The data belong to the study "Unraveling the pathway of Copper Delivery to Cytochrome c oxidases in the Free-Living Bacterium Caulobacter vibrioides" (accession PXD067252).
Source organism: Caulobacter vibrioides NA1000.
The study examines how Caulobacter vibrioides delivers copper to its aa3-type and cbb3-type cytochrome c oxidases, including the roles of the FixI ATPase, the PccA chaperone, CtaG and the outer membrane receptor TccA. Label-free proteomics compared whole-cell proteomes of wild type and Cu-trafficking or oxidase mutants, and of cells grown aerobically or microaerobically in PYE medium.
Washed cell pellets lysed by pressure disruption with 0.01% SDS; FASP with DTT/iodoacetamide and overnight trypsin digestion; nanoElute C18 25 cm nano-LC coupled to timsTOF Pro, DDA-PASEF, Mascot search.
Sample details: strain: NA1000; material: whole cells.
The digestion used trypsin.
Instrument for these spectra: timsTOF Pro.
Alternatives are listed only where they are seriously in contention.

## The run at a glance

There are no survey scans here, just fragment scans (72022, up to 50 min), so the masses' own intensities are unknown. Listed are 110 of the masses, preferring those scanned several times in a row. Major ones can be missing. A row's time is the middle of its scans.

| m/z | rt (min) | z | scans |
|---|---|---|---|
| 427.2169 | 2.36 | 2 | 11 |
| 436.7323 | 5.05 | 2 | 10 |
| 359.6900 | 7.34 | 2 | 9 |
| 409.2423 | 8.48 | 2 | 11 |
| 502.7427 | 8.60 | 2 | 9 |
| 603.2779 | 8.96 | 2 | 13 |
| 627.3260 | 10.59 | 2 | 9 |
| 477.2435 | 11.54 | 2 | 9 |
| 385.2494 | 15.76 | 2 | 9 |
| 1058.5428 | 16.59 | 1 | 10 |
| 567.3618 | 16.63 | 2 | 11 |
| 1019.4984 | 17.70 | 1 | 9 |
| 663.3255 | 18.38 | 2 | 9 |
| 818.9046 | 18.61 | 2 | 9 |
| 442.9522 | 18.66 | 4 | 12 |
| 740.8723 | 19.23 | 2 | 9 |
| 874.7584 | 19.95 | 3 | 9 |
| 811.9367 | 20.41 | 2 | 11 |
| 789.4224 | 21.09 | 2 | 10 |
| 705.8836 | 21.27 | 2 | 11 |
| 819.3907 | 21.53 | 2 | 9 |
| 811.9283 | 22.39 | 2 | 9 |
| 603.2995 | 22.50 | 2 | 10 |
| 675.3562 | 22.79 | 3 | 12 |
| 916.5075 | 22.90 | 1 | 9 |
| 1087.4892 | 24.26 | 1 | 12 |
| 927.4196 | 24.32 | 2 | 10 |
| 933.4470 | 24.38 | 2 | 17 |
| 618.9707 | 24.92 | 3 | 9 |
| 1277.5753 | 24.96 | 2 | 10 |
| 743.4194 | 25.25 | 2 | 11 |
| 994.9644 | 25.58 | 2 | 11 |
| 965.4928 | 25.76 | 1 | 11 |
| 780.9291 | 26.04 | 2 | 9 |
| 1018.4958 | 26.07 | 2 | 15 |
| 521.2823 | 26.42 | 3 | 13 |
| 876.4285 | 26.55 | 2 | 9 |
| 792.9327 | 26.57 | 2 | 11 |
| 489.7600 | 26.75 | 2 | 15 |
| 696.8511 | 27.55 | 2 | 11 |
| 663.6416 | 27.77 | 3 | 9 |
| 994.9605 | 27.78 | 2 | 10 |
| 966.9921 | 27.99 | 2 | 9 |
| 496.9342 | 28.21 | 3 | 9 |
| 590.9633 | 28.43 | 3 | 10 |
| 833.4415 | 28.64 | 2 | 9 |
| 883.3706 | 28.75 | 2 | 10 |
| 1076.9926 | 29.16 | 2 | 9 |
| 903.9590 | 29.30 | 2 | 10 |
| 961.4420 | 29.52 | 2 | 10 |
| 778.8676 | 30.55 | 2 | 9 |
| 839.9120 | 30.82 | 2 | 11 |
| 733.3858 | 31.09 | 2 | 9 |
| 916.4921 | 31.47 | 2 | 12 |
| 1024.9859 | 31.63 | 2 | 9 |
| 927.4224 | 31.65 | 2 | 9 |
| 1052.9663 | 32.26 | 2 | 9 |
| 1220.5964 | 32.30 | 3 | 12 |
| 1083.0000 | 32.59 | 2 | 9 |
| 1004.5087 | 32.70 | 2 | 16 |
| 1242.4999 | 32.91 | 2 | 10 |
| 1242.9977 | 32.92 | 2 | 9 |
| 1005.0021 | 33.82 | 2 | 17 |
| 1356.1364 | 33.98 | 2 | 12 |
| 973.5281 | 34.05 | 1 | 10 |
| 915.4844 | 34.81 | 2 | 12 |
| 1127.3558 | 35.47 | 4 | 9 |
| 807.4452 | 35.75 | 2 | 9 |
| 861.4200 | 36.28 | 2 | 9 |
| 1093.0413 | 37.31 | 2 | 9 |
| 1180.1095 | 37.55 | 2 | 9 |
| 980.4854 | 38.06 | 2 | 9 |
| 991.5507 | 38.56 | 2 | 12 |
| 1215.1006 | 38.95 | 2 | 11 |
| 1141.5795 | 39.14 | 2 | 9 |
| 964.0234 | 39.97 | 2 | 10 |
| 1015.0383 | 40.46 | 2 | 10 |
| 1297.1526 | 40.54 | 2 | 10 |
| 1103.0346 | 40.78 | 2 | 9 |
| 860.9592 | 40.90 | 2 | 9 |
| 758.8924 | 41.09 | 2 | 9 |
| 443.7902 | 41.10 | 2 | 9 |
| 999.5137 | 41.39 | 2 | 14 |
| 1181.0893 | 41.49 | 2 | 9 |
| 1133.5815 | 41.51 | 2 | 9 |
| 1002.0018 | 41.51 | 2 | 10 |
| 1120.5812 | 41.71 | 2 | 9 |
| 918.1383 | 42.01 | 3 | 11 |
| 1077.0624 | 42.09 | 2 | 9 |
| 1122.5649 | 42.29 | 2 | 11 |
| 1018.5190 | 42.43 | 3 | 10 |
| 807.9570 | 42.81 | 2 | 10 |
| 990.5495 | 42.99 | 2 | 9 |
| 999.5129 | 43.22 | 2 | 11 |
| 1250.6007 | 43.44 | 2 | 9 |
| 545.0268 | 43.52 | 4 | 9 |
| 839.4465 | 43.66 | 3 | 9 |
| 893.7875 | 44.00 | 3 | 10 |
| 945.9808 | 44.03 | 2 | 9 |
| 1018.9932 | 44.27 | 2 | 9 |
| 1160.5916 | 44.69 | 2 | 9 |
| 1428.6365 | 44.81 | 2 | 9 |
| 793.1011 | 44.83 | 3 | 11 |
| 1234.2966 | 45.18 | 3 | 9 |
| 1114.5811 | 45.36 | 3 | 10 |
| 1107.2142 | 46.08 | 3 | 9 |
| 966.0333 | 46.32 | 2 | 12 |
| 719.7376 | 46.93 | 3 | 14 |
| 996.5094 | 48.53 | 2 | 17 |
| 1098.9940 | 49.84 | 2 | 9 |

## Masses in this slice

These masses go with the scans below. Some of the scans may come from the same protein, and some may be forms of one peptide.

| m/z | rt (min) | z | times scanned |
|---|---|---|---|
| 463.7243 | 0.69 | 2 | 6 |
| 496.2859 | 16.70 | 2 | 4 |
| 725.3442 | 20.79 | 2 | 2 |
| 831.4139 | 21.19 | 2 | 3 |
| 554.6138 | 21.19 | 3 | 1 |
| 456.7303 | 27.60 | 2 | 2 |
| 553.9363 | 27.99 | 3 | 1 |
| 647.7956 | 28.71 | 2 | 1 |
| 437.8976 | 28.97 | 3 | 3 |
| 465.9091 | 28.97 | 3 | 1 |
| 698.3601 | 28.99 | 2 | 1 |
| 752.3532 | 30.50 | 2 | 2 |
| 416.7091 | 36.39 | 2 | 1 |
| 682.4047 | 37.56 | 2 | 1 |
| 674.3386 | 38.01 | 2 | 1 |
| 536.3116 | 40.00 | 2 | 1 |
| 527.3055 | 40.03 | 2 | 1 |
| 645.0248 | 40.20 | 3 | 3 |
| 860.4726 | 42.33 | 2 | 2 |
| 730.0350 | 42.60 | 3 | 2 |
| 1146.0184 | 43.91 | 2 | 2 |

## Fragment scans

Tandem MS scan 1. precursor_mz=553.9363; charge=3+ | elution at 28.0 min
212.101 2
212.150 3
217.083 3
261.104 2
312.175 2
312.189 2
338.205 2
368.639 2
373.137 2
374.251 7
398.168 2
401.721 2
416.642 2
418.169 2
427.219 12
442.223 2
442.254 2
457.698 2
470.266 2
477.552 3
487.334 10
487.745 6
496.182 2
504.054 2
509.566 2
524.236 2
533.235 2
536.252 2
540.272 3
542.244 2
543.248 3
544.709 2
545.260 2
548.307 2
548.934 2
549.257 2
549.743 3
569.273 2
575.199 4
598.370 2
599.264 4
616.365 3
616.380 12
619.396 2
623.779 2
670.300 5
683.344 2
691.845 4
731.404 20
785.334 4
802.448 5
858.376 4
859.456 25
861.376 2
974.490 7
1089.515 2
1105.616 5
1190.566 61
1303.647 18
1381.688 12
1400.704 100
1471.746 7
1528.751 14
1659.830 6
Putative peptide: MGAPLTDDGADEIAKR 0.99
Protein: Holliday junction branch migration complex subunit RuvB (ruvB, B8H454)
Marked peaks:
212.101 2 unknown
212.150 3 unknown
217.083 3 int TD
261.104 2 unknown
312.175 2 unknown
312.189 2 int PLT
338.205 2 unknown
368.639 2 unknown
373.137 2 int GADE
374.251 7 y3
398.168 2 unknown
401.721 2 y7++
416.642 2 unknown
418.169 2 unknown
427.219 12 int PLTD
442.223 2 unknown
442.254 2 unknown
457.698 2 unknown
470.266 2 unknown
477.552 3 unknown
487.334 10 y4
487.745 6 y9++
496.182 2 unknown
504.054 2 unknown
509.566 2 unknown
524.236 2 unknown
533.235 2 unknown
536.252 2 y10-H2O++
540.272 3 unknown
542.244 2 int PLTDD
543.248 3 unknown
544.709 2 unknown
545.260 2 y10++
548.307 2 unknown
548.934 2 unknown
549.257 2 unknown
549.743 3 unknown
569.273 2 unknown
575.199 4 unknown
598.370 2 y5-H2O
599.264 4 int PLTDDG
616.365 3 unknown
616.380 12 y5
619.396 2 unknown
623.779 2 unknown
670.300 5 unknown
683.344 2 unknown
691.845 4 y13-H2O++
731.404 20 y6
785.334 4 unknown
802.448 5 y7
858.376 4 b9
859.456 25 y8
861.376 2 unknown
974.490 7 y9
1089.515 2 y10
1105.616 5 unknown
1190.566 61 y11
1303.647 18 y12
1381.688 12 unknown
1400.704 100 y13
1471.746 7 y14
1528.751 14 y15
1659.830 6 unknown

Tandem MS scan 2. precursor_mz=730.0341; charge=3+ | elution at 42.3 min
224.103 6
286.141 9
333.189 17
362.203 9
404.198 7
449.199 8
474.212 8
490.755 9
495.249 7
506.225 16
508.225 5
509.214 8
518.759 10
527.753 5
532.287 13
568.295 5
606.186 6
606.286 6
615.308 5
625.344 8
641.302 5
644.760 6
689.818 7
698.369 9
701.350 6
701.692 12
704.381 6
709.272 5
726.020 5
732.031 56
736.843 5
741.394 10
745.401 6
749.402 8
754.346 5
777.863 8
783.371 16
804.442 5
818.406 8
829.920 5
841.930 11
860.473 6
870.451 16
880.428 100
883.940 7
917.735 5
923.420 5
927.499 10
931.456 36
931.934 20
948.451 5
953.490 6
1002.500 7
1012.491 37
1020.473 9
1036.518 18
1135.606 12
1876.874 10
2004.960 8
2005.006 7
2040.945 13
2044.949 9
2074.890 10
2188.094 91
Putative peptide: SPTYGWTFIVGVPHDELNR 0.99
Protein: histidine kinase (CCNA_01755, A0A0H3CA83)
Marked peaks:
224.103 6 unknown
286.141 9 b3
333.189 17 unknown
362.203 9 int TFI
404.198 7 unknown
449.199 8 b4
474.212 8 unknown
490.755 9 unknown
495.249 7 unknown
506.225 16 b5
508.225 5 unknown
509.214 8 unknown
518.759 10 y9++
527.753 5 unknown
532.287 13 unknown
568.295 5 y10++
606.186 6 unknown
606.286 6 unknown
615.308 5 unknown
625.344 8 unknown
641.302 5 unknown
644.760 6 unknown
689.818 7 unknown
698.369 9 y12++
701.350 6 unknown
701.692 12 unknown
704.381 6 unknown
709.272 5 unknown
726.020 5 unknown
732.031 56 unknown
736.843 5 unknown
741.394 10 unknown
745.401 6 unknown
749.402 8 unknown
754.346 5 unknown
777.863 8 unknown
783.371 16 y6
804.442 5 unknown
818.406 8 unknown
829.920 5 unknown
841.930 11 y14++
860.473 6 unknown
870.451 16 y15++
880.428 100 y7
883.940 7 unknown
917.735 5 unknown
923.420 5 unknown
927.499 10 unknown
931.456 36 unknown
931.934 20 unknown
948.451 5 unknown
953.490 6 unknown
1002.500 7 y17++
1012.491 37 unknown
1020.473 9 unknown
1036.518 18 y9
1135.606 12 y10
1876.874 10 unknown
2004.960 8 unknown
2005.006 7 unknown
2040.945 13 unknown
2044.949 9 unknown
2074.890 10 unknown
2188.094 91 unknown

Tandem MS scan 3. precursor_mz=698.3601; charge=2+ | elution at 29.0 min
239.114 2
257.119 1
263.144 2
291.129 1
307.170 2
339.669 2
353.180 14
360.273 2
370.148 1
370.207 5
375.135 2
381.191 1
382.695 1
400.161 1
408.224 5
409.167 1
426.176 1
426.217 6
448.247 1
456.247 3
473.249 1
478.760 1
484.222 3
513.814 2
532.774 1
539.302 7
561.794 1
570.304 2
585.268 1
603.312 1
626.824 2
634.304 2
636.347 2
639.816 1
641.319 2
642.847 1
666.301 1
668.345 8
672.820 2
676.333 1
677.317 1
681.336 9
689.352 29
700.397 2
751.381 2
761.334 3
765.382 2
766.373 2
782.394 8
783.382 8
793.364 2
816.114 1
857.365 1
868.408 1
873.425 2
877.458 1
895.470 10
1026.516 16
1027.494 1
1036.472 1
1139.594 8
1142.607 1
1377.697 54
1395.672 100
Putative peptide: QQLMINELNHR 0.99
Protein: histidine kinase (CCNA_01755, A0A0H3CA83)
Marked peaks:
239.114 2 b2-H2O
257.119 1 unknown
263.144 2 unknown
291.129 1 unknown
307.170 2 unknown
339.669 2 unknown
353.180 14 b3-NH3
360.273 2 unknown
370.148 1 unknown
370.207 5 b3
375.135 2 unknown
381.191 1 unknown
382.695 1 y6-H2O++
400.161 1 unknown
408.224 5 unknown
409.167 1 unknown
426.176 1 unknown
426.217 6 y3
448.247 1 y7++
456.247 3 unknown
473.249 1 unknown
478.760 1 unknown
484.222 3 b4-NH3
513.814 2 unknown
532.774 1 unknown
539.302 7 y4
561.794 1 y9-NH3++
570.304 2 y9++
585.268 1 unknown
603.312 1 unknown
626.824 2 unknown
634.304 2 unknown
636.347 2 unknown
639.816 1 unknown
641.319 2 unknown
642.847 1 unknown
666.301 1 unknown
668.345 8 y5
672.820 2 unknown
676.333 1 unknown
677.317 1 unknown
681.336 9 unknown
689.352 29 precursor-H2O++
700.397 2 unknown
751.381 2 unknown
761.334 3 unknown
765.382 2 unknown
766.373 2 unknown
782.394 8 y6
783.382 8 unknown
793.364 2 unknown
816.114 1 unknown
857.365 1 unknown
868.408 1 unknown
873.425 2 unknown
877.458 1 y7-H2O
895.470 10 y7
1026.516 16 y8
1027.494 1 unknown
1036.472 1 unknown
1139.594 8 y9
1142.607 1 unknown
1377.697 54 unknown
1395.672 100 unknown

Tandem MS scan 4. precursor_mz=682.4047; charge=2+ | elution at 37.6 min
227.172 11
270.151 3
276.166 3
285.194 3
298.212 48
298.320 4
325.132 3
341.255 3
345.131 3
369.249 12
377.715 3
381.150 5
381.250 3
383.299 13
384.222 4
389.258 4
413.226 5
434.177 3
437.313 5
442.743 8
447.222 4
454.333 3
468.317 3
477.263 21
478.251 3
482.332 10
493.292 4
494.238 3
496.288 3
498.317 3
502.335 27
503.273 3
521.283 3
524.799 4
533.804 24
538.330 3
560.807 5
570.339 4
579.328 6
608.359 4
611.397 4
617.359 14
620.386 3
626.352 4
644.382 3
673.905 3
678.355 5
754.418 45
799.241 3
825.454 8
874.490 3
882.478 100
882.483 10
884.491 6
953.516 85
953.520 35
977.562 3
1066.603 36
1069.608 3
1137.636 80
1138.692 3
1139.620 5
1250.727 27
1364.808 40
Putative peptide: LLALAGAHDLLTR 0.99
Protein: histidine kinase (CCNA_01755, A0A0H3CA83)
Marked peaks:
227.172 11 b2
270.151 3 unknown
276.166 3 y2
285.194 3 unknown
298.212 48 b3
298.320 4 unknown
325.132 3 unknown
341.255 3 unknown
345.131 3 unknown
369.249 12 int LALA
377.715 3 y6++
381.150 5 int GAHD
381.250 3 unknown
383.299 13 unknown
384.222 4 unknown
389.258 4 y3
413.226 5 y7++
434.177 3 unknown
437.313 5 unknown
442.743 8 unknown
447.222 4 unknown
454.333 3 unknown
468.317 3 unknown
477.263 21 y9++
478.251 3 unknown
482.332 10 b5
493.292 4 unknown
494.238 3 unknown
496.288 3 unknown
498.317 3 unknown
502.335 27 y4
503.273 3 unknown
521.283 3 unknown
524.799 4 y10-H2O++
533.804 24 y10++
538.330 3 unknown
560.807 5 y11-NH3++
570.339 4 unknown
579.328 6 unknown
608.359 4 unknown
611.397 4 unknown
617.359 14 y5
620.386 3 unknown
626.352 4 unknown
644.382 3 unknown
673.905 3 precursor-NH3++
678.355 5 unknown
754.418 45 y6
799.241 3 unknown
825.454 8 y7
874.490 3 unknown
882.478 100 y8
882.483 10 unknown
884.491 6 unknown
953.516 85 y9
953.520 35 unknown
977.562 3 unknown
1066.603 36 y10
1069.608 3 unknown
1137.636 80 y11
1138.692 3 unknown
1139.620 5 unknown
1250.727 27 y12
1364.808 40 unknown

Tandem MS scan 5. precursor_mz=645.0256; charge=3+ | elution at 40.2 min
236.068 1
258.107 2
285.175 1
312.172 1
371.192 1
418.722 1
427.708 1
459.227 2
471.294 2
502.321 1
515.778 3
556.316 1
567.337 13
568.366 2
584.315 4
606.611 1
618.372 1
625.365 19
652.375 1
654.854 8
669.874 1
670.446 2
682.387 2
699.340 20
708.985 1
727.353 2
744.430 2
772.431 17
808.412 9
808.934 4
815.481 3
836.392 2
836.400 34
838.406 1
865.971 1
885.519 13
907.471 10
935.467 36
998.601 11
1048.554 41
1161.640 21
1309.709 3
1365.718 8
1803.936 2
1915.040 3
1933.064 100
Putative peptide: GRGEALDHVLLFGPPGLGK 0.99
Protein: Holliday junction branch migration complex subunit RuvB (ruvB, B8H454)
Marked peaks:
236.068 1 unknown
258.107 2 int GEA
285.175 1 unknown
312.172 1 unknown
371.192 1 int GEAL
418.722 1 unknown
427.708 1 unknown
459.227 2 b9-H2O++
471.294 2 y5
502.321 1 unknown
515.778 3 b10-H2O++
556.316 1 a6
567.337 13 unknown
568.366 2 unknown
584.315 4 b6
606.611 1 unknown
618.372 1 unknown
625.365 19 y7
652.375 1 unknown
654.854 8 b12++
669.874 1 unknown
670.446 2 unknown
682.387 2 unknown
699.340 20 b7
708.985 1 unknown
727.353 2 unknown
744.430 2 unknown
772.431 17 y8
808.412 9 unknown
808.934 4 b16++
815.481 3 unknown
836.392 2 unknown
836.400 34 b8
838.406 1 unknown
865.971 1 unknown
885.519 13 y9
907.471 10 a9
935.467 36 b9
998.601 11 y10
1048.554 41 b10
1161.640 21 b11
1309.709 3 unknown
1365.718 8 b13
1803.936 2 unknown
1915.040 3 unknown
1933.064 100 precursor

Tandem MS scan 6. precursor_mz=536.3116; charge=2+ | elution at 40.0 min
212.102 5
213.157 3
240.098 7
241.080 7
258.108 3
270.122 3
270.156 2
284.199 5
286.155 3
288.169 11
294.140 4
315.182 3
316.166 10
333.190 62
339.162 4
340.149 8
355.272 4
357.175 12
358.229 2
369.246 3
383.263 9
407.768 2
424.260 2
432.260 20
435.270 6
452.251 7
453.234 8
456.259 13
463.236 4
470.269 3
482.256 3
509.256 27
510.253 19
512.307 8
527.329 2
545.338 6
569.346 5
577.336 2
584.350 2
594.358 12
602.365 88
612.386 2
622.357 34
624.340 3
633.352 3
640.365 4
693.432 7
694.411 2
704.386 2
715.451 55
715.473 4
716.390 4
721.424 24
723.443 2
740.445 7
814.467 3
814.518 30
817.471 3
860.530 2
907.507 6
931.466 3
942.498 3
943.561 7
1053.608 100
Putative peptide: QEVLGLVWK 0.99
Protein: Nucleoside permease nupC (CCNA_02171, A0A0H3C8D8)
Marked peaks:
212.102 5 unknown
213.157 3 unknown
240.098 7 b2-H2O
241.080 7 b2-NH3
258.108 3 b2
270.122 3 unknown
270.156 2 unknown
284.199 5 int LGL
286.155 3 int VW
288.169 11 unknown
294.140 4 unknown
315.182 3 y2-H2O
316.166 10 y2-NH3
333.190 62 y2
339.162 4 b3-H2O
340.149 8 b3-NH3
355.272 4 unknown
357.175 12 b3
358.229 2 y6++
369.246 3 unknown
383.263 9 int VLGL
407.768 2 y7++
424.260 2 unknown
432.260 20 y3
435.270 6 unknown
452.251 7 b4-H2O
453.234 8 b4-NH3
456.259 13 int GLVW
463.236 4 unknown
470.269 3 unknown
482.256 3 unknown
509.256 27 unknown
510.253 19 b5-NH3
512.307 8 unknown
527.329 2 unknown
545.338 6 y4
569.346 5 unknown
577.336 2 unknown
584.350 2 unknown
594.358 12 unknown
602.365 88 y5
612.386 2 unknown
622.357 34 b6-H2O
624.340 3 unknown
633.352 3 unknown
640.365 4 b6
693.432 7 unknown
694.411 2 unknown
704.386 2 unknown
715.451 55 y6
715.473 4 unknown
716.390 4 unknown
721.424 24 b7-H2O
723.443 2 unknown
740.445 7 unknown
814.467 3 unknown
814.518 30 y7
817.471 3 unknown
860.530 2 unknown
907.507 6 b8-H2O
931.466 3 unknown
942.498 3 unknown
943.561 7 y8
1053.608 100 unknown

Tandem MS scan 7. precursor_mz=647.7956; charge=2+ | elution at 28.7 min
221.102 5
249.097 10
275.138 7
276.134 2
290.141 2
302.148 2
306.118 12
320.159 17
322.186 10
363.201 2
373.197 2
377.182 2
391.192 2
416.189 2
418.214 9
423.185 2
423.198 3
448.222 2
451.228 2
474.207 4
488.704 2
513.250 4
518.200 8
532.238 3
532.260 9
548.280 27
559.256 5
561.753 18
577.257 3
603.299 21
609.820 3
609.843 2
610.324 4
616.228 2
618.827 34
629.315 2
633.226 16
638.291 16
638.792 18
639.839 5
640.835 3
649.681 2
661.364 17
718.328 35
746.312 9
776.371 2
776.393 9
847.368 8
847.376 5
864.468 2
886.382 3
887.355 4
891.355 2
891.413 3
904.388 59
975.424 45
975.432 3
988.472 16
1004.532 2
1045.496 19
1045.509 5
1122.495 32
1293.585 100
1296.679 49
Putative peptide: TAFAGEDANWGR 0.99
Protein: Arginine biosynthesis bifunctional protein ArgJ (argJ, Q9A3Y4)
Marked peaks:
221.102 5 unknown
249.097 10 unknown
275.138 7 unknown
276.134 2 int FAG
290.141 2 unknown
302.148 2 b3-H2O
306.118 12 unknown
320.159 17 b3
322.186 10 unknown
363.201 2 a4
373.197 2 unknown
377.182 2 unknown
391.192 2 b4
416.189 2 unknown
418.214 9 y3
423.185 2 unknown
423.198 3 unknown
448.222 2 b5
451.228 2 unknown
474.207 4 unknown
488.704 2 unknown
513.250 4 unknown
518.200 8 unknown
532.238 3 unknown
532.260 9 y4
548.280 27 unknown
559.256 5 b6-H2O
561.753 18 y10++
577.257 3 b6
603.299 21 y5
609.820 3 unknown
609.843 2 unknown
610.324 4 unknown
616.228 2 unknown
618.827 34 unknown
629.315 2 unknown
633.226 16 unknown
638.291 16 unknown
638.792 18 precursor-H2O++
639.839 5 unknown
640.835 3 unknown
649.681 2 unknown
661.364 17 unknown
718.328 35 y6
746.312 9 unknown
776.371 2 unknown
776.393 9 unknown
847.368 8 y7
847.376 5 unknown
864.468 2 unknown
886.382 3 y8-H2O
887.355 4 y8-NH3
891.355 2 unknown
891.413 3 unknown
904.388 59 y8
975.424 45 y9
975.432 3 unknown
988.472 16 unknown
1004.532 2 unknown
1045.496 19 unknown
1045.509 5 unknown
1122.495 32 y10
1293.585 100 unknown
1296.679 49 unknown

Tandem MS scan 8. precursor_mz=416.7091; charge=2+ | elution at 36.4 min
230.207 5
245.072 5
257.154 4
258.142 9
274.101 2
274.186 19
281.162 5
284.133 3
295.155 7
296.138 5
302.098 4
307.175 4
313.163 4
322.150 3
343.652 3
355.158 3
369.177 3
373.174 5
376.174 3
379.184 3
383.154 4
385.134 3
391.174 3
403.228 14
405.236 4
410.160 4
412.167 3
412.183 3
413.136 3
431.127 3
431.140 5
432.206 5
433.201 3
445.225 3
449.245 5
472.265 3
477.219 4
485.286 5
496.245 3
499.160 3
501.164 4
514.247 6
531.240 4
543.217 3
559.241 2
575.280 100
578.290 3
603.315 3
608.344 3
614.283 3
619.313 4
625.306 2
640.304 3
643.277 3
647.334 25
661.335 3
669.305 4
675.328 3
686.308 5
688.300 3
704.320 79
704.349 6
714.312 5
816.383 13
Putative peptide: none found

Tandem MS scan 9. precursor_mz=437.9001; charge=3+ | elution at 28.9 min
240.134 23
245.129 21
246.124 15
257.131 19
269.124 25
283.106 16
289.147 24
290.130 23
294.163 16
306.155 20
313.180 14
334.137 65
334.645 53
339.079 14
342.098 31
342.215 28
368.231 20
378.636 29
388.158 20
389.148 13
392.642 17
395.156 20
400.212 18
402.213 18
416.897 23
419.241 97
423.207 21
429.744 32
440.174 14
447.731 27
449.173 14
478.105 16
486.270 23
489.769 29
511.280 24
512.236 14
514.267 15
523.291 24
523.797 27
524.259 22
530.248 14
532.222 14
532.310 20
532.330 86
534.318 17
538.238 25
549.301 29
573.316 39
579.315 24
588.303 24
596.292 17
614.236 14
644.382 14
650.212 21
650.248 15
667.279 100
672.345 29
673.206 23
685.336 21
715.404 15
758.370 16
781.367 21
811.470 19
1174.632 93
Putative peptide: HEREDLLLMR 0.99
Protein: Arginine biosynthesis bifunctional protein ArgJ (argJ, Q9A3Y4)
Marked peaks:
240.134 23 unknown
245.129 21 unknown
246.124 15 unknown
257.131 19 unknown
269.124 25 unknown
283.106 16 unknown
289.147 24 unknown
290.130 23 unknown
294.163 16 unknown
306.155 20 y2
313.180 14 unknown
334.137 65 b5++
334.645 53 unknown
339.079 14 unknown
342.098 31 unknown
342.215 28 unknown
368.231 20 unknown
378.636 29 unknown
388.158 20 unknown
389.148 13 unknown
392.642 17 unknown
395.156 20 unknown
400.212 18 unknown
402.213 18 y3-NH3
416.897 23 unknown
419.241 97 y3
423.207 21 b3
429.744 32 unknown
440.174 14 unknown
447.731 27 unknown
449.173 14 unknown
478.105 16 unknown
486.270 23 unknown
489.769 29 unknown
511.280 24 unknown
512.236 14 unknown
514.267 15 unknown
523.291 24 y8++
523.797 27 y8++ M+1
524.259 22 unknown
530.248 14 unknown
532.222 14 unknown
532.310 20 unknown
532.330 86 y4
534.318 17 unknown
538.238 25 unknown
549.301 29 unknown
573.316 39 unknown
579.315 24 unknown
588.303 24 unknown
596.292 17 unknown
614.236 14 unknown
644.382 14 unknown
650.212 21 unknown
650.248 15 b5-NH3
667.279 100 b5
672.345 29 unknown
673.206 23 unknown
685.336 21 unknown
715.404 15 unknown
758.370 16 unknown
781.367 21 unknown
811.470 19 unknown
1174.632 93 y9

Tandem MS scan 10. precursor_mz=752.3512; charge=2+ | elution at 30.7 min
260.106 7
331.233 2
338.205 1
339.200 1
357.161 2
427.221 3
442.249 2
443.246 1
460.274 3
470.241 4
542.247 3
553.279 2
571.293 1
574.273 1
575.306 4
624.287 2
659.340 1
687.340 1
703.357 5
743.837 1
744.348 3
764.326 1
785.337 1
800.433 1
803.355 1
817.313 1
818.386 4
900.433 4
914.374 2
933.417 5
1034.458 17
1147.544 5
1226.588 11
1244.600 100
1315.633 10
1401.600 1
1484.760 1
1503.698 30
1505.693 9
Compared with scan 1, the neutral mass is about 156.10 Da lighter. Shifted by that mass: that scan's y4 to 331.23 (y3 here), y5 to 460.27 (y4 here), y6 to 575.31 (y5 here), y8 to 703.36 (y7 here), y9 to 818.39 (y8 here).
Putative peptide: MGAPLTDDGADEIAK 0.99
Protein: Holliday junction branch migration complex subunit RuvB (ruvB, B8H454)
Marked peaks:
260.106 7 b3
331.233 2 y3
338.205 1 unknown
339.200 1 int GAPL
357.161 2 b4
427.221 3 int PLTD
442.249 2 a5
443.246 1 y4-NH3
460.274 3 y4
470.241 4 b5
542.247 3 int PLTDD
553.279 2 b6-H2O
571.293 1 b6
574.273 1 y11++
575.306 4 y5
624.287 2 unknown
659.340 1 unknown
687.340 1 unknown
703.357 5 y7
743.837 1 precursor-NH3++
744.348 3 unknown
764.326 1 unknown
785.337 1 unknown
800.433 1 unknown
803.355 1 unknown
817.313 1 unknown
818.386 4 y8
900.433 4 unknown
914.374 2 unknown
933.417 5 y9
1034.458 17 y10
1147.544 5 y11
1226.588 11 y12-H2O
1244.600 100 y12
1315.633 10 y13
1401.600 1 unknown
1484.760 1 unknown
1503.698 30 precursor
1505.693 9 unknown

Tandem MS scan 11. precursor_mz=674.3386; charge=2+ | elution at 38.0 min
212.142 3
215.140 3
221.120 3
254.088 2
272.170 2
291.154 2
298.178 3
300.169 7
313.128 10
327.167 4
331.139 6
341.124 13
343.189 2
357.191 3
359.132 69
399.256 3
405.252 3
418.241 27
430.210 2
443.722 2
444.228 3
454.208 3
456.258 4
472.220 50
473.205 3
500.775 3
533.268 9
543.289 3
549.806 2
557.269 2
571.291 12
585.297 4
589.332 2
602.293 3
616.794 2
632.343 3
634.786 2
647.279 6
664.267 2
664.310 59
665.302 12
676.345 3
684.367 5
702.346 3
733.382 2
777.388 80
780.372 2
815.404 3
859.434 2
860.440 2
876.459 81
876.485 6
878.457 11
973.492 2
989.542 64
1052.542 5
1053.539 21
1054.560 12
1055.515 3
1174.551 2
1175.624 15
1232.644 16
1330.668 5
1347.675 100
Putative peptide: DGWIVLMDKDR 0.99
Protein: histidine kinase (CCNA_01755, A0A0H3CA83)
Marked peaks:
212.142 3 unknown
215.140 3 unknown
221.120 3 unknown
254.088 2 unknown
272.170 2 unknown
291.154 2 unknown
298.178 3 unknown
300.169 7 int WI
313.128 10 unknown
327.167 4 unknown
331.139 6 a3
341.124 13 b3-H2O
343.189 2 unknown
357.191 3 int GWI
359.132 69 b3
399.256 3 unknown
405.252 3 unknown
418.241 27 y3
430.210 2 unknown
443.722 2 unknown
444.228 3 unknown
454.208 3 b4-H2O
456.258 4 int GWIV
472.220 50 b4
473.205 3 unknown
500.775 3 unknown
533.268 9 y4
543.289 3 a5
549.806 2 unknown
557.269 2 unknown
571.291 12 b5
585.297 4 unknown
589.332 2 unknown
602.293 3 unknown
616.794 2 unknown
632.343 3 unknown
634.786 2 unknown
647.279 6 y5-NH3
664.267 2 unknown
664.310 59 y5
665.302 12 unknown
676.345 3 unknown
684.367 5 b6
702.346 3 unknown
733.382 2 unknown
777.388 80 y6
780.372 2 unknown
815.404 3 b7
859.434 2 y7-NH3
860.440 2 unknown
876.459 81 y7
876.485 6 unknown
878.457 11 unknown
973.492 2 unknown
989.542 64 y8
1052.542 5 unknown
1053.539 21 unknown
1054.560 12 unknown
1055.515 3 unknown
1174.551 2 unknown
1175.624 15 y9
1232.644 16 y10
1330.668 5 unknown
1347.675 100 precursor

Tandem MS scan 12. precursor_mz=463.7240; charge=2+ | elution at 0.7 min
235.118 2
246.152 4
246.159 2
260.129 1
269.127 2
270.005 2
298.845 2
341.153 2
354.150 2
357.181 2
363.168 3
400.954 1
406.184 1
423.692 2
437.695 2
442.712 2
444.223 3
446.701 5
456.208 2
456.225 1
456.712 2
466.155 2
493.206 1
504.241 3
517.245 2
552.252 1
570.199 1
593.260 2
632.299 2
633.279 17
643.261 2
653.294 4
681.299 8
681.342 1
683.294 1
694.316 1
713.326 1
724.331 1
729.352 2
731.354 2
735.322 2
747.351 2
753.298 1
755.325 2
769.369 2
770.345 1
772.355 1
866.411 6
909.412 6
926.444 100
Putative peptide: HREEEAR 0.98
Protein: histidine kinase (CCNA_01755, A0A0H3CA83)
Marked peaks:
235.118 2 unknown
246.152 4 unknown
246.159 2 y2
260.129 1 unknown
269.127 2 unknown
270.005 2 unknown
298.845 2 unknown
341.153 2 b5++
354.150 2 unknown
357.181 2 y3-H2O
363.168 3 unknown
400.954 1 unknown
406.184 1 b3-NH3
423.692 2 unknown
437.695 2 unknown
442.712 2 unknown
444.223 3 unknown
446.701 5 unknown
456.208 2 unknown
456.225 1 unknown
456.712 2 unknown
466.155 2 unknown
493.206 1 unknown
504.241 3 y4
517.245 2 unknown
552.252 1 b4
570.199 1 unknown
593.260 2 unknown
632.299 2 unknown
633.279 17 y5
643.261 2 unknown
653.294 4 unknown
681.299 8 b5
681.342 1 unknown
683.294 1 unknown
694.316 1 unknown
713.326 1 unknown
724.331 1 unknown
729.352 2 unknown
731.354 2 unknown
735.322 2 unknown
747.351 2 unknown
753.298 1 unknown
755.325 2 unknown
769.369 2 unknown
770.345 1 unknown
772.355 1 y6-NH3
866.411 6 unknown
909.412 6 unknown
926.444 100 precursor

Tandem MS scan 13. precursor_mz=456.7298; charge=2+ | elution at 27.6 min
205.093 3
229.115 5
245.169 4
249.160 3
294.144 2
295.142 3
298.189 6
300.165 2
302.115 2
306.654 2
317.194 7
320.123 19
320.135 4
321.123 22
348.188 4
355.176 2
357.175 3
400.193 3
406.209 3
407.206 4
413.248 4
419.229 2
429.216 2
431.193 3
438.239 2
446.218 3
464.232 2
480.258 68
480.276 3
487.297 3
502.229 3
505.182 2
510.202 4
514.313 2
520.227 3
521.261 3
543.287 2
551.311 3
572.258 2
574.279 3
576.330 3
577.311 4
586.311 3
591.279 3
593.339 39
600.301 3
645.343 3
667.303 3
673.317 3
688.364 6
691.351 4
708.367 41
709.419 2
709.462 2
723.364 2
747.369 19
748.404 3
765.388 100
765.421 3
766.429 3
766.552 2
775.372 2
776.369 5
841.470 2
Putative peptide: FGDLYAAR 0.99
Protein: Arginine biosynthesis bifunctional protein ArgJ (argJ, Q9A3Y4)
Marked peaks:
205.093 3 b2
229.115 5 unknown
245.169 4 unknown
249.160 3 unknown
294.144 2 unknown
295.142 3 unknown
298.189 6 unknown
300.165 2 y3-NH3
302.115 2 b3-H2O
306.654 2 unknown
317.194 7 y3
320.123 19 b3
320.135 4 unknown
321.123 22 unknown
348.188 4 int LYA
355.176 2 unknown
357.175 3 unknown
400.193 3 unknown
406.209 3 unknown
407.206 4 unknown
413.248 4 unknown
419.229 2 int LYAA
429.216 2 unknown
431.193 3 unknown
438.239 2 unknown
446.218 3 unknown
464.232 2 unknown
480.258 68 y4
480.276 3 unknown
487.297 3 unknown
502.229 3 unknown
505.182 2 unknown
510.202 4 unknown
514.313 2 unknown
520.227 3 unknown
521.261 3 unknown
543.287 2 unknown
551.311 3 unknown
572.258 2 unknown
574.279 3 unknown
576.330 3 unknown
577.311 4 unknown
586.311 3 unknown
591.279 3 unknown
593.339 39 y5
600.301 3 unknown
645.343 3 unknown
667.303 3 b6
673.317 3 unknown
688.364 6 unknown
691.351 4 y6-NH3
708.367 41 y6
709.419 2 unknown
709.462 2 unknown
723.364 2 unknown
747.369 19 y7-H2O
748.404 3 unknown
765.388 100 y7
765.421 3 unknown
766.429 3 unknown
766.552 2 unknown
775.372 2 unknown
776.369 5 unknown
841.470 2 unknown

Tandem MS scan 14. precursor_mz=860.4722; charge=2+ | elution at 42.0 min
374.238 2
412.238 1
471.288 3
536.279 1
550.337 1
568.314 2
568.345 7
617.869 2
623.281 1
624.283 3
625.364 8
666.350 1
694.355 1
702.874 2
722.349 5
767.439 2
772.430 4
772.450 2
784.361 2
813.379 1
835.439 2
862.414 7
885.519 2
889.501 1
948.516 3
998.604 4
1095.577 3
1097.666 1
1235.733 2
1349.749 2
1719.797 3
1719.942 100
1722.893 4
Against scan 5, this peptide measures about 213.13 Da lighter. Recurring here: that scan's y5, y7, y8, y9 and y10. Shifted by that mass: that scan's b8 to 623.28 (b6 here), b9 to 722.35 (b7 here), b10 to 835.44 (b8 here), b11 to 948.52 (b9 here).
Putative peptide: GEALDHVLLFGPPGLGK 0.99
Protein: Holliday junction branch migration complex subunit RuvB (ruvB, B8H454)
Marked peaks:
374.238 2 y4
412.238 1 unknown
471.288 3 y5
536.279 1 unknown
550.337 1 unknown
568.314 2 unknown
568.345 7 y6
617.869 2 y12++
623.281 1 b6
624.283 3 unknown
625.364 8 y7
666.350 1 unknown
694.355 1 a7
702.874 2 unknown
722.349 5 b7
767.439 2 y15++
772.430 4 y8
772.450 2 unknown
784.361 2 unknown
813.379 1 unknown
835.439 2 b8
862.414 7 unknown
885.519 2 y9
889.501 1 unknown
948.516 3 b9
998.604 4 y10
1095.577 3 b10
1097.666 1 y11
1235.733 2 unknown
1349.749 2 y13
1719.797 3 unknown
1719.942 100 precursor
1722.893 4 unknown

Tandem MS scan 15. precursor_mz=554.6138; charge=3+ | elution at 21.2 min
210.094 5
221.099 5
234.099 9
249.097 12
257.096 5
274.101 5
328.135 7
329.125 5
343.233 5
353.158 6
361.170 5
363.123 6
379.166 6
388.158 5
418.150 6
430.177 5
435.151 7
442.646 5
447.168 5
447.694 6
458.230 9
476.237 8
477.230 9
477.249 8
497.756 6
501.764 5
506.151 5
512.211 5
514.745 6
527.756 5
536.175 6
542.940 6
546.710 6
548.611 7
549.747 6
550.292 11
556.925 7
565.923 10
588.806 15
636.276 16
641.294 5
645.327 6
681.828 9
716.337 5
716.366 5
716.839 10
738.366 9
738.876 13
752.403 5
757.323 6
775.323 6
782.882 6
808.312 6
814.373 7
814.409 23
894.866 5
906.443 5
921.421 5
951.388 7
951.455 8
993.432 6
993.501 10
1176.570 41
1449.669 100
Putative peptide: VISGEPQHGDLAPADR 0.90
Protein: Holliday junction branch migration complex subunit RuvB (ruvB, B8H454)
Marked peaks:
210.094 5 unknown
221.099 5 unknown
234.099 9 unknown
249.097 12 unknown
257.096 5 unknown
274.101 5 int SGE
328.135 7 unknown
329.125 5 unknown
343.233 5 unknown
353.158 6 unknown
361.170 5 unknown
363.123 6 unknown
379.166 6 unknown
388.158 5 unknown
418.150 6 unknown
430.177 5 unknown
435.151 7 unknown
442.646 5 unknown
447.168 5 unknown
447.694 6 unknown
458.230 9 y4
476.237 8 y9++
477.230 9 unknown
477.249 8 unknown
497.756 6 unknown
501.764 5 unknown
506.151 5 unknown
512.211 5 unknown
514.745 6 unknown
527.756 5 unknown
536.175 6 unknown
542.940 6 unknown
546.710 6 unknown
548.611 7 precursor-H2O+++
549.747 6 unknown
550.292 11 unknown
556.925 7 unknown
565.923 10 unknown
588.806 15 unknown
636.276 16 unknown
641.294 5 unknown
645.327 6 unknown
681.828 9 y13++
716.337 5 y14-H2O++
716.366 5 unknown
716.839 10 y14-NH3++
738.366 9 unknown
738.876 13 unknown
752.403 5 unknown
757.323 6 unknown
775.323 6 unknown
782.882 6 unknown
808.312 6 unknown
814.373 7 unknown
814.409 23 y8
894.866 5 unknown
906.443 5 unknown
921.421 5 unknown
951.388 7 unknown
951.455 8 y9
993.432 6 unknown
993.501 10 unknown
1176.570 41 y11
1449.669 100 y14

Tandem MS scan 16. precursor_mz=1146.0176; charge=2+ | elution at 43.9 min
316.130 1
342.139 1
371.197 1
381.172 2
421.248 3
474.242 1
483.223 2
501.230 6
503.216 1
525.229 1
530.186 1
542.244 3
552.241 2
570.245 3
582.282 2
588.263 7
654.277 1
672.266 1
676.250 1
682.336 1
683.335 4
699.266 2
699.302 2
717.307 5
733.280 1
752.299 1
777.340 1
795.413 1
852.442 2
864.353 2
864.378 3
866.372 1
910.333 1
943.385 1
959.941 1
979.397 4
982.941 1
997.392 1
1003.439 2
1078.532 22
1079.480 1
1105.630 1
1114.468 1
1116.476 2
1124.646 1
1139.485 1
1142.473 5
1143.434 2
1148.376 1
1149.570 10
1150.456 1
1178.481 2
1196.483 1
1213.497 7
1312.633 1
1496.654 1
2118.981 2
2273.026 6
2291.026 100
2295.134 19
Putative peptide: GDLSGASEFDYAPEGLTC[Carbamidomethyl]VFR 0.99
Protein: histidine kinase (CCNA_01755, A0A0H3CA83)
Marked peaks:
316.130 1 unknown
342.139 1 unknown
371.197 1 unknown
381.172 2 unknown
421.248 3 y3
474.242 1 unknown
483.223 2 b6-H2O
501.230 6 b6
503.216 1 unknown
525.229 1 unknown
530.186 1 unknown
542.244 3 unknown
552.241 2 unknown
570.245 3 b7-H2O
582.282 2 unknown
588.263 7 b7
654.277 1 unknown
672.266 1 unknown
676.250 1 unknown
682.336 1 y5
683.335 4 unknown
699.266 2 unknown
699.302 2 b8-H2O
717.307 5 b8
733.280 1 unknown
752.299 1 unknown
777.340 1 unknown
795.413 1 y6
852.442 2 y7
864.353 2 unknown
864.378 3 b9
866.372 1 unknown
910.333 1 unknown
943.385 1 unknown
959.941 1 y17++
979.397 4 b10
982.941 1 unknown
997.392 1 unknown
1003.439 2 y18++
1078.532 22 y9
1079.480 1 unknown
1105.630 1 unknown
1114.468 1 a11
1116.476 2 unknown
1124.646 1 unknown
1139.485 1 unknown
1142.473 5 b11
1143.434 2 unknown
1148.376 1 unknown
1149.570 10 y10
1150.456 1 unknown
1178.481 2 unknown
1196.483 1 unknown
1213.497 7 b12
1312.633 1 y11
1496.654 1 unknown
2118.981 2 y19
2273.026 6 unknown
2291.026 100 precursor
2295.134 19 unknown

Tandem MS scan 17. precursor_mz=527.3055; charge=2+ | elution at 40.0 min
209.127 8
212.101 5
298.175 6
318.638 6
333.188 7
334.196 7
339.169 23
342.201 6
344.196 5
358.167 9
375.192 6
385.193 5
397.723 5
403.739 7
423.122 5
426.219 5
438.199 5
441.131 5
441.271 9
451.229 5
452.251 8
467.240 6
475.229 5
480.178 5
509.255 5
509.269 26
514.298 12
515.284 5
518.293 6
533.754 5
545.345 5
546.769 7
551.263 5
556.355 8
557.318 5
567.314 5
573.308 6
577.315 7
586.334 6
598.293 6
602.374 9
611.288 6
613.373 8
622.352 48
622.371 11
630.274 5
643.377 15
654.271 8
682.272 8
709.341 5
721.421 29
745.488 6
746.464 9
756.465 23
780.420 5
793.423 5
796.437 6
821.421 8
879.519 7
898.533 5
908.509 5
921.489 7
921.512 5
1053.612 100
Relative to scan 6, the neutral mass is about 18.01 Da lighter. Shared peaks include that scan's y2, y4 and y5. Shifted by that mass: that scan's b3 to 339.17, b6 to 622.35.
Putative peptide: QE[Dehydrated]VLGLVWK 0.70
Protein: Nucleoside permease nupC (CCNA_02171, A0A0H3C8D8), if the peptide is right
Marked peaks:
209.127 8 unknown
212.101 5 a2
298.175 6 unknown
318.638 6 unknown
333.188 7 y2
334.196 7 unknown
339.169 23 b3
342.201 6 unknown
344.196 5 unknown
358.167 9 unknown
375.192 6 unknown
385.193 5 unknown
397.723 5 unknown
403.739 7 unknown
423.122 5 unknown
426.219 5 unknown
438.199 5 unknown
441.131 5 unknown
441.271 9 unknown
451.229 5 unknown
452.251 8 b4
467.240 6 unknown
475.229 5 unknown
480.178 5 unknown
509.255 5 unknown
509.269 26 b5
514.298 12 unknown
515.284 5 unknown
518.293 6 precursor-H2O++
533.754 5 unknown
545.345 5 y4
546.769 7 unknown
551.263 5 unknown
556.355 8 unknown
557.318 5 unknown
567.314 5 unknown
573.308 6 unknown
577.315 7 unknown
586.334 6 unknown
598.293 6 unknown
602.374 9 y5
611.288 6 unknown
613.373 8 unknown
622.352 48 b6
622.371 11 unknown
630.274 5 unknown
643.377 15 unknown
654.271 8 unknown
682.272 8 unknown
709.341 5 unknown
721.421 29 b7
745.488 6 unknown
746.464 9 unknown
756.465 23 unknown
780.420 5 unknown
793.423 5 unknown
796.437 6 unknown
821.421 8 unknown
879.519 7 unknown
898.533 5 unknown
908.509 5 y8-NH3
921.489 7 unknown
921.512 5 unknown
1053.612 100 precursor

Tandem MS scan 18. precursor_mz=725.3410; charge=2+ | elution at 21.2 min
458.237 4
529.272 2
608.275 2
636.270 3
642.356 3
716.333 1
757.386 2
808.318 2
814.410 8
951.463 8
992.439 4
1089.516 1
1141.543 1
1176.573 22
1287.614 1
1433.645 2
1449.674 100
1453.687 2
Against scan 15, the neutral mass is about 212.15 Da lighter. Shared peaks include that scan's y4, y8, y9 and y11.
Putative peptide: SGEPQHGDLAPADR 0.99
Protein: Holliday junction branch migration complex subunit RuvB (ruvB, B8H454)
Marked peaks:
458.237 4 y4
529.272 2 y5
608.275 2 a6
636.270 3 b6
642.356 3 y6
716.333 1 precursor-H2O++
757.386 2 y7
808.318 2 b8
814.410 8 y8
951.463 8 y9
992.439 4 b10
1089.516 1 b11
1141.543 1 unknown
1176.573 22 y11
1287.614 1 y12-H2O
1433.645 2 unknown
1449.674 100 precursor
1453.687 2 unknown

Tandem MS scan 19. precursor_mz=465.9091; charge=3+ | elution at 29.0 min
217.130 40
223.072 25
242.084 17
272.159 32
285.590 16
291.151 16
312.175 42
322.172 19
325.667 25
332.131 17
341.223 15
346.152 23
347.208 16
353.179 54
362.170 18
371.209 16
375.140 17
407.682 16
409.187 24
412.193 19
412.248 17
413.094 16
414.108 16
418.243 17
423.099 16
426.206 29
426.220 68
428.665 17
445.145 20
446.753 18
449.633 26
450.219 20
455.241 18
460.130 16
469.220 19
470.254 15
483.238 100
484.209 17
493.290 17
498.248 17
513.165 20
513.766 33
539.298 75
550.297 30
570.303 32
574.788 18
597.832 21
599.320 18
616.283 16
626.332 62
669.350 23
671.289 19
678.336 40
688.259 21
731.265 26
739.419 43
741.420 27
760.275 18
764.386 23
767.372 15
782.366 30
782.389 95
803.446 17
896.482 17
The same neutral mass as scan 3, at another charge and at about the same time. Shared peaks include that scan's y3, y4, y6 and y9++.
Putative peptide: QQLMINELNHR 0.99
Protein: histidine kinase (CCNA_01755, A0A0H3CA83)
Marked peaks:
217.130 40 unknown
223.072 25 unknown
242.084 17 unknown
272.159 32 unknown
285.590 16 unknown
291.151 16 unknown
312.175 42 y2
322.172 19 unknown
325.667 25 y5-H2O++
332.131 17 unknown
341.223 15 unknown
346.152 23 unknown
347.208 16 unknown
353.179 54 b3-NH3
362.170 18 unknown
371.209 16 unknown
375.140 17 unknown
407.682 16 unknown
409.187 24 y3-NH3
412.193 19 unknown
412.248 17 unknown
413.094 16 unknown
414.108 16 unknown
418.243 17 unknown
423.099 16 unknown
426.206 29 unknown
426.220 68 y3
428.665 17 unknown
445.145 20 unknown
446.753 18 unknown
449.633 26 unknown
450.219 20 unknown
455.241 18 unknown
460.130 16 unknown
469.220 19 unknown
470.254 15 unknown
483.238 100 b4-H2O
484.209 17 unknown
493.290 17 unknown
498.248 17 unknown
513.165 20 unknown
513.766 33 y8++
539.298 75 y4
550.297 30 unknown
570.303 32 y9++
574.788 18 unknown
597.832 21 unknown
599.320 18 unknown
616.283 16 unknown
626.332 62 unknown
669.350 23 unknown
671.289 19 unknown
678.336 40 unknown
688.259 21 unknown
731.265 26 unknown
739.419 43 unknown
741.420 27 unknown
760.275 18 unknown
764.386 23 y6-H2O
767.372 15 unknown
782.366 30 unknown
782.389 95 y6
803.446 17 unknown
896.482 17 unknown

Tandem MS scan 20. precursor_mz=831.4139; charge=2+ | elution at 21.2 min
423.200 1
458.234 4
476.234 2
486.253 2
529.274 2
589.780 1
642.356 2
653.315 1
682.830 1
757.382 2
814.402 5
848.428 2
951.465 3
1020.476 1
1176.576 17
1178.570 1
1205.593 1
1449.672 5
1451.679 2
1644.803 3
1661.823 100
Same neutral mass as scan 15, in a different charge state and at about the same time. The peaks in common include that scan's y4, y8, y9, y9++, y11 and y14.
Putative peptide: VISGEPQHGDLAPADR 0.99
Protein: Holliday junction branch migration complex subunit RuvB (ruvB, B8H454)
Marked peaks:
423.200 1 int HGDL
458.234 4 y4
476.234 2 y9++
486.253 2 b5
529.274 2 y5
589.780 1 unknown
642.356 2 y6
653.315 1 y12++
682.830 1 unknown
757.382 2 y7
814.402 5 y8
848.428 2 b8
951.465 3 y9
1020.476 1 b10
1176.576 17 y11
1178.570 1 unknown
1205.593 1 unknown
1449.672 5 y14
1451.679 2 unknown
1644.803 3 unknown
1661.823 100 precursor

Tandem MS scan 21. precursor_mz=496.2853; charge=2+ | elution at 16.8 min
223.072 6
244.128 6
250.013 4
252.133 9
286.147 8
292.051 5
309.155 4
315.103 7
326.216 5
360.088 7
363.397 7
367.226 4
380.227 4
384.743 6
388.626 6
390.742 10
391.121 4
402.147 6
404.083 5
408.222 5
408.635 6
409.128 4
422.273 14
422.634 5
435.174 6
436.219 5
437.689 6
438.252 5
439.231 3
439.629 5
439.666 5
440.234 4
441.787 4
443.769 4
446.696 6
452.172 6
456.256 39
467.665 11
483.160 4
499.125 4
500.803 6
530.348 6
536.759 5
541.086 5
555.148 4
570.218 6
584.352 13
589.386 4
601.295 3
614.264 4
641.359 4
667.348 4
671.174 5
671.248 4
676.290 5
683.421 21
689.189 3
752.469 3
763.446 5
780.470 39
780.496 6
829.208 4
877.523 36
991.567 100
Putative peptide: GGPPVKPPSR 0.99
Protein: histidine kinase (CCNA_01755, A0A0H3CA83)
Marked peaks:
223.072 6 unknown
244.128 6 unknown
250.013 4 unknown
252.133 9 int GPP
286.147 8 unknown
292.051 5 unknown
309.155 4 b4
315.103 7 unknown
326.216 5 unknown
360.088 7 unknown
363.397 7 unknown
367.226 4 unknown
380.227 4 a5
384.743 6 unknown
388.626 6 unknown
390.742 10 y7++
391.121 4 unknown
402.147 6 unknown
404.083 5 unknown
408.222 5 b5
408.635 6 unknown
409.128 4 unknown
422.273 14 int PPVK
422.634 5 unknown
435.174 6 unknown
436.219 5 unknown
437.689 6 unknown
438.252 5 unknown
439.231 3 y4-NH3
439.629 5 unknown
439.666 5 unknown
440.234 4 unknown
441.787 4 unknown
443.769 4 unknown
446.696 6 unknown
452.172 6 unknown
456.256 39 y4
467.665 11 unknown
483.160 4 unknown
499.125 4 unknown
500.803 6 unknown
530.348 6 unknown
536.759 5 unknown
541.086 5 unknown
555.148 4 unknown
570.218 6 unknown
584.352 13 y5
589.386 4 unknown
601.295 3 unknown
614.264 4 unknown
641.359 4 unknown
667.348 4 unknown
671.174 5 unknown
671.248 4 unknown
676.290 5 unknown
683.421 21 y6
689.189 3 unknown
752.469 3 unknown
763.446 5 y7-NH3
780.470 39 y7
780.496 6 unknown
829.208 4 unknown
877.523 36 y8
991.567 100 precursor

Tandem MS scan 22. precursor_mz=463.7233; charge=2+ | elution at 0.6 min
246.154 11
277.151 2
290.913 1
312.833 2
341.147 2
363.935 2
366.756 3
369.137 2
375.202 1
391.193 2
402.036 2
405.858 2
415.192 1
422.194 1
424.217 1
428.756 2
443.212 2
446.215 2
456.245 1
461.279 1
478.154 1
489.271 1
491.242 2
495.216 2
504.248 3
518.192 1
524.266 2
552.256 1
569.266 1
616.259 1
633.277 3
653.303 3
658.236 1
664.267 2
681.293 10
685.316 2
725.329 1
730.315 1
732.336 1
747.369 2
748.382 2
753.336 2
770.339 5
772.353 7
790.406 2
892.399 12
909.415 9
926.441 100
Same precursor as scan 12 and at about the same time. The peaks in common include that scan's b4, b5, b5++, y2, y4 and y5.
Putative peptide: HREEEAR 0.95
Protein: histidine kinase (CCNA_01755, A0A0H3CA83)
Marked peaks:
246.154 11 y2
277.151 2 unknown
290.913 1 unknown
312.833 2 unknown
341.147 2 b5++
363.935 2 unknown
366.756 3 unknown
369.137 2 unknown
375.202 1 y3
391.193 2 unknown
402.036 2 unknown
405.858 2 unknown
415.192 1 unknown
422.194 1 unknown
424.217 1 unknown
428.756 2 unknown
443.212 2 unknown
446.215 2 unknown
456.245 1 unknown
461.279 1 unknown
478.154 1 unknown
489.271 1 unknown
491.242 2 unknown
495.216 2 unknown
504.248 3 y4
518.192 1 unknown
524.266 2 unknown
552.256 1 b4
569.266 1 unknown
616.259 1 y5-NH3
633.277 3 y5
653.303 3 a5
658.236 1 unknown
664.267 2 b5-NH3
681.293 10 b5
685.316 2 unknown
725.329 1 unknown
730.315 1 unknown
732.336 1 unknown
747.369 2 unknown
748.382 2 unknown
753.336 2 unknown
770.339 5 unknown
772.353 7 y6-NH3
790.406 2 unknown
892.399 12 unknown
909.415 9 unknown
926.441 100 precursor

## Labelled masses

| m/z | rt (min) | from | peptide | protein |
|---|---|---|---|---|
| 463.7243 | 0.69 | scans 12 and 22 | HREEEAR | histidine kinase (A0A0H3CA83) |
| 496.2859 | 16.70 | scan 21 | GGPPVKPPSR | histidine kinase (A0A0H3CA83) |
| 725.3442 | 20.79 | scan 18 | SGEPQHGDLAPADR | ruvB |
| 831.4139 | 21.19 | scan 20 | VISGEPQHGDLAPADR | ruvB |
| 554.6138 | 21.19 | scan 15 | VISGEPQHGDLAPADR | ruvB |
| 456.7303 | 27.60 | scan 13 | FGDLYAAR | argJ |
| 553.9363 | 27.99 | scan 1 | MGAPLTDDGADEIAKR | ruvB |
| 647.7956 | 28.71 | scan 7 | TAFAGEDANWGR | argJ |
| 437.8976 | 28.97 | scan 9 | HEREDLLLMR | argJ |
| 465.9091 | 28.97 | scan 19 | QQLMINELNHR | histidine kinase (A0A0H3CA83) |
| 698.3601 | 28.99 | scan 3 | QQLMINELNHR | histidine kinase (A0A0H3CA83) |
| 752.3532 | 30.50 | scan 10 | MGAPLTDDGADEIAK | ruvB |
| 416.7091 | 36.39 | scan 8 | no label | - |
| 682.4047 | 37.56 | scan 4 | LLALAGAHDLLTR | histidine kinase (A0A0H3CA83) |
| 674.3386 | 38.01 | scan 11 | DGWIVLMDKDR | histidine kinase (A0A0H3CA83) |
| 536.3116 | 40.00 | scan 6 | QEVLGLVWK | Nucleoside permease nupC (A0A0H3C8D8) |
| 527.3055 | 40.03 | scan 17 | QE[Dehydrated]VLGLVWK (uncertain) | Nucleoside permease nupC (A0A0H3C8D8), if the peptide is right |
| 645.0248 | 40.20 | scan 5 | GRGEALDHVLLFGPPGLGK | ruvB |
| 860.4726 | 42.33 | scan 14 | GEALDHVLLFGPPGLGK | ruvB |
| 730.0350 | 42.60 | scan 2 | SPTYGWTFIVGVPHDELNR | histidine kinase (A0A0H3CA83) |
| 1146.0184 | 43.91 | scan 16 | GDLSGASEFDYAPEGLTC[Carbamidomethyl]VFR | histidine kinase (A0A0H3CA83) |

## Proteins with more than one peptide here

- Scans 1, 5, 10, 14, 15, 18 and 20: 6 peptides of Holliday junction branch migration complex subunit RuvB (ruvB, B8H454). These scans cover residues 4-19, 48-66 and 198-213 of its 346 residues.
- Scans 2, 3, 4, 11, 12, 16, 19, 21 and 22: 7 peptides of histidine kinase (CCNA_01755, A0A0H3CA83). These scans cover residues 102-112, 254-272, 349-355, 361-371, 402-414, 498-507 and 521-541 of its 550 residues.
- Scans 7, 9 and 13: 3 peptides of Arginine biosynthesis bifunctional protein ArgJ (argJ, Q9A3Y4). These scans cover residues 24-33, 309-320 and 341-348 of its 403 residues.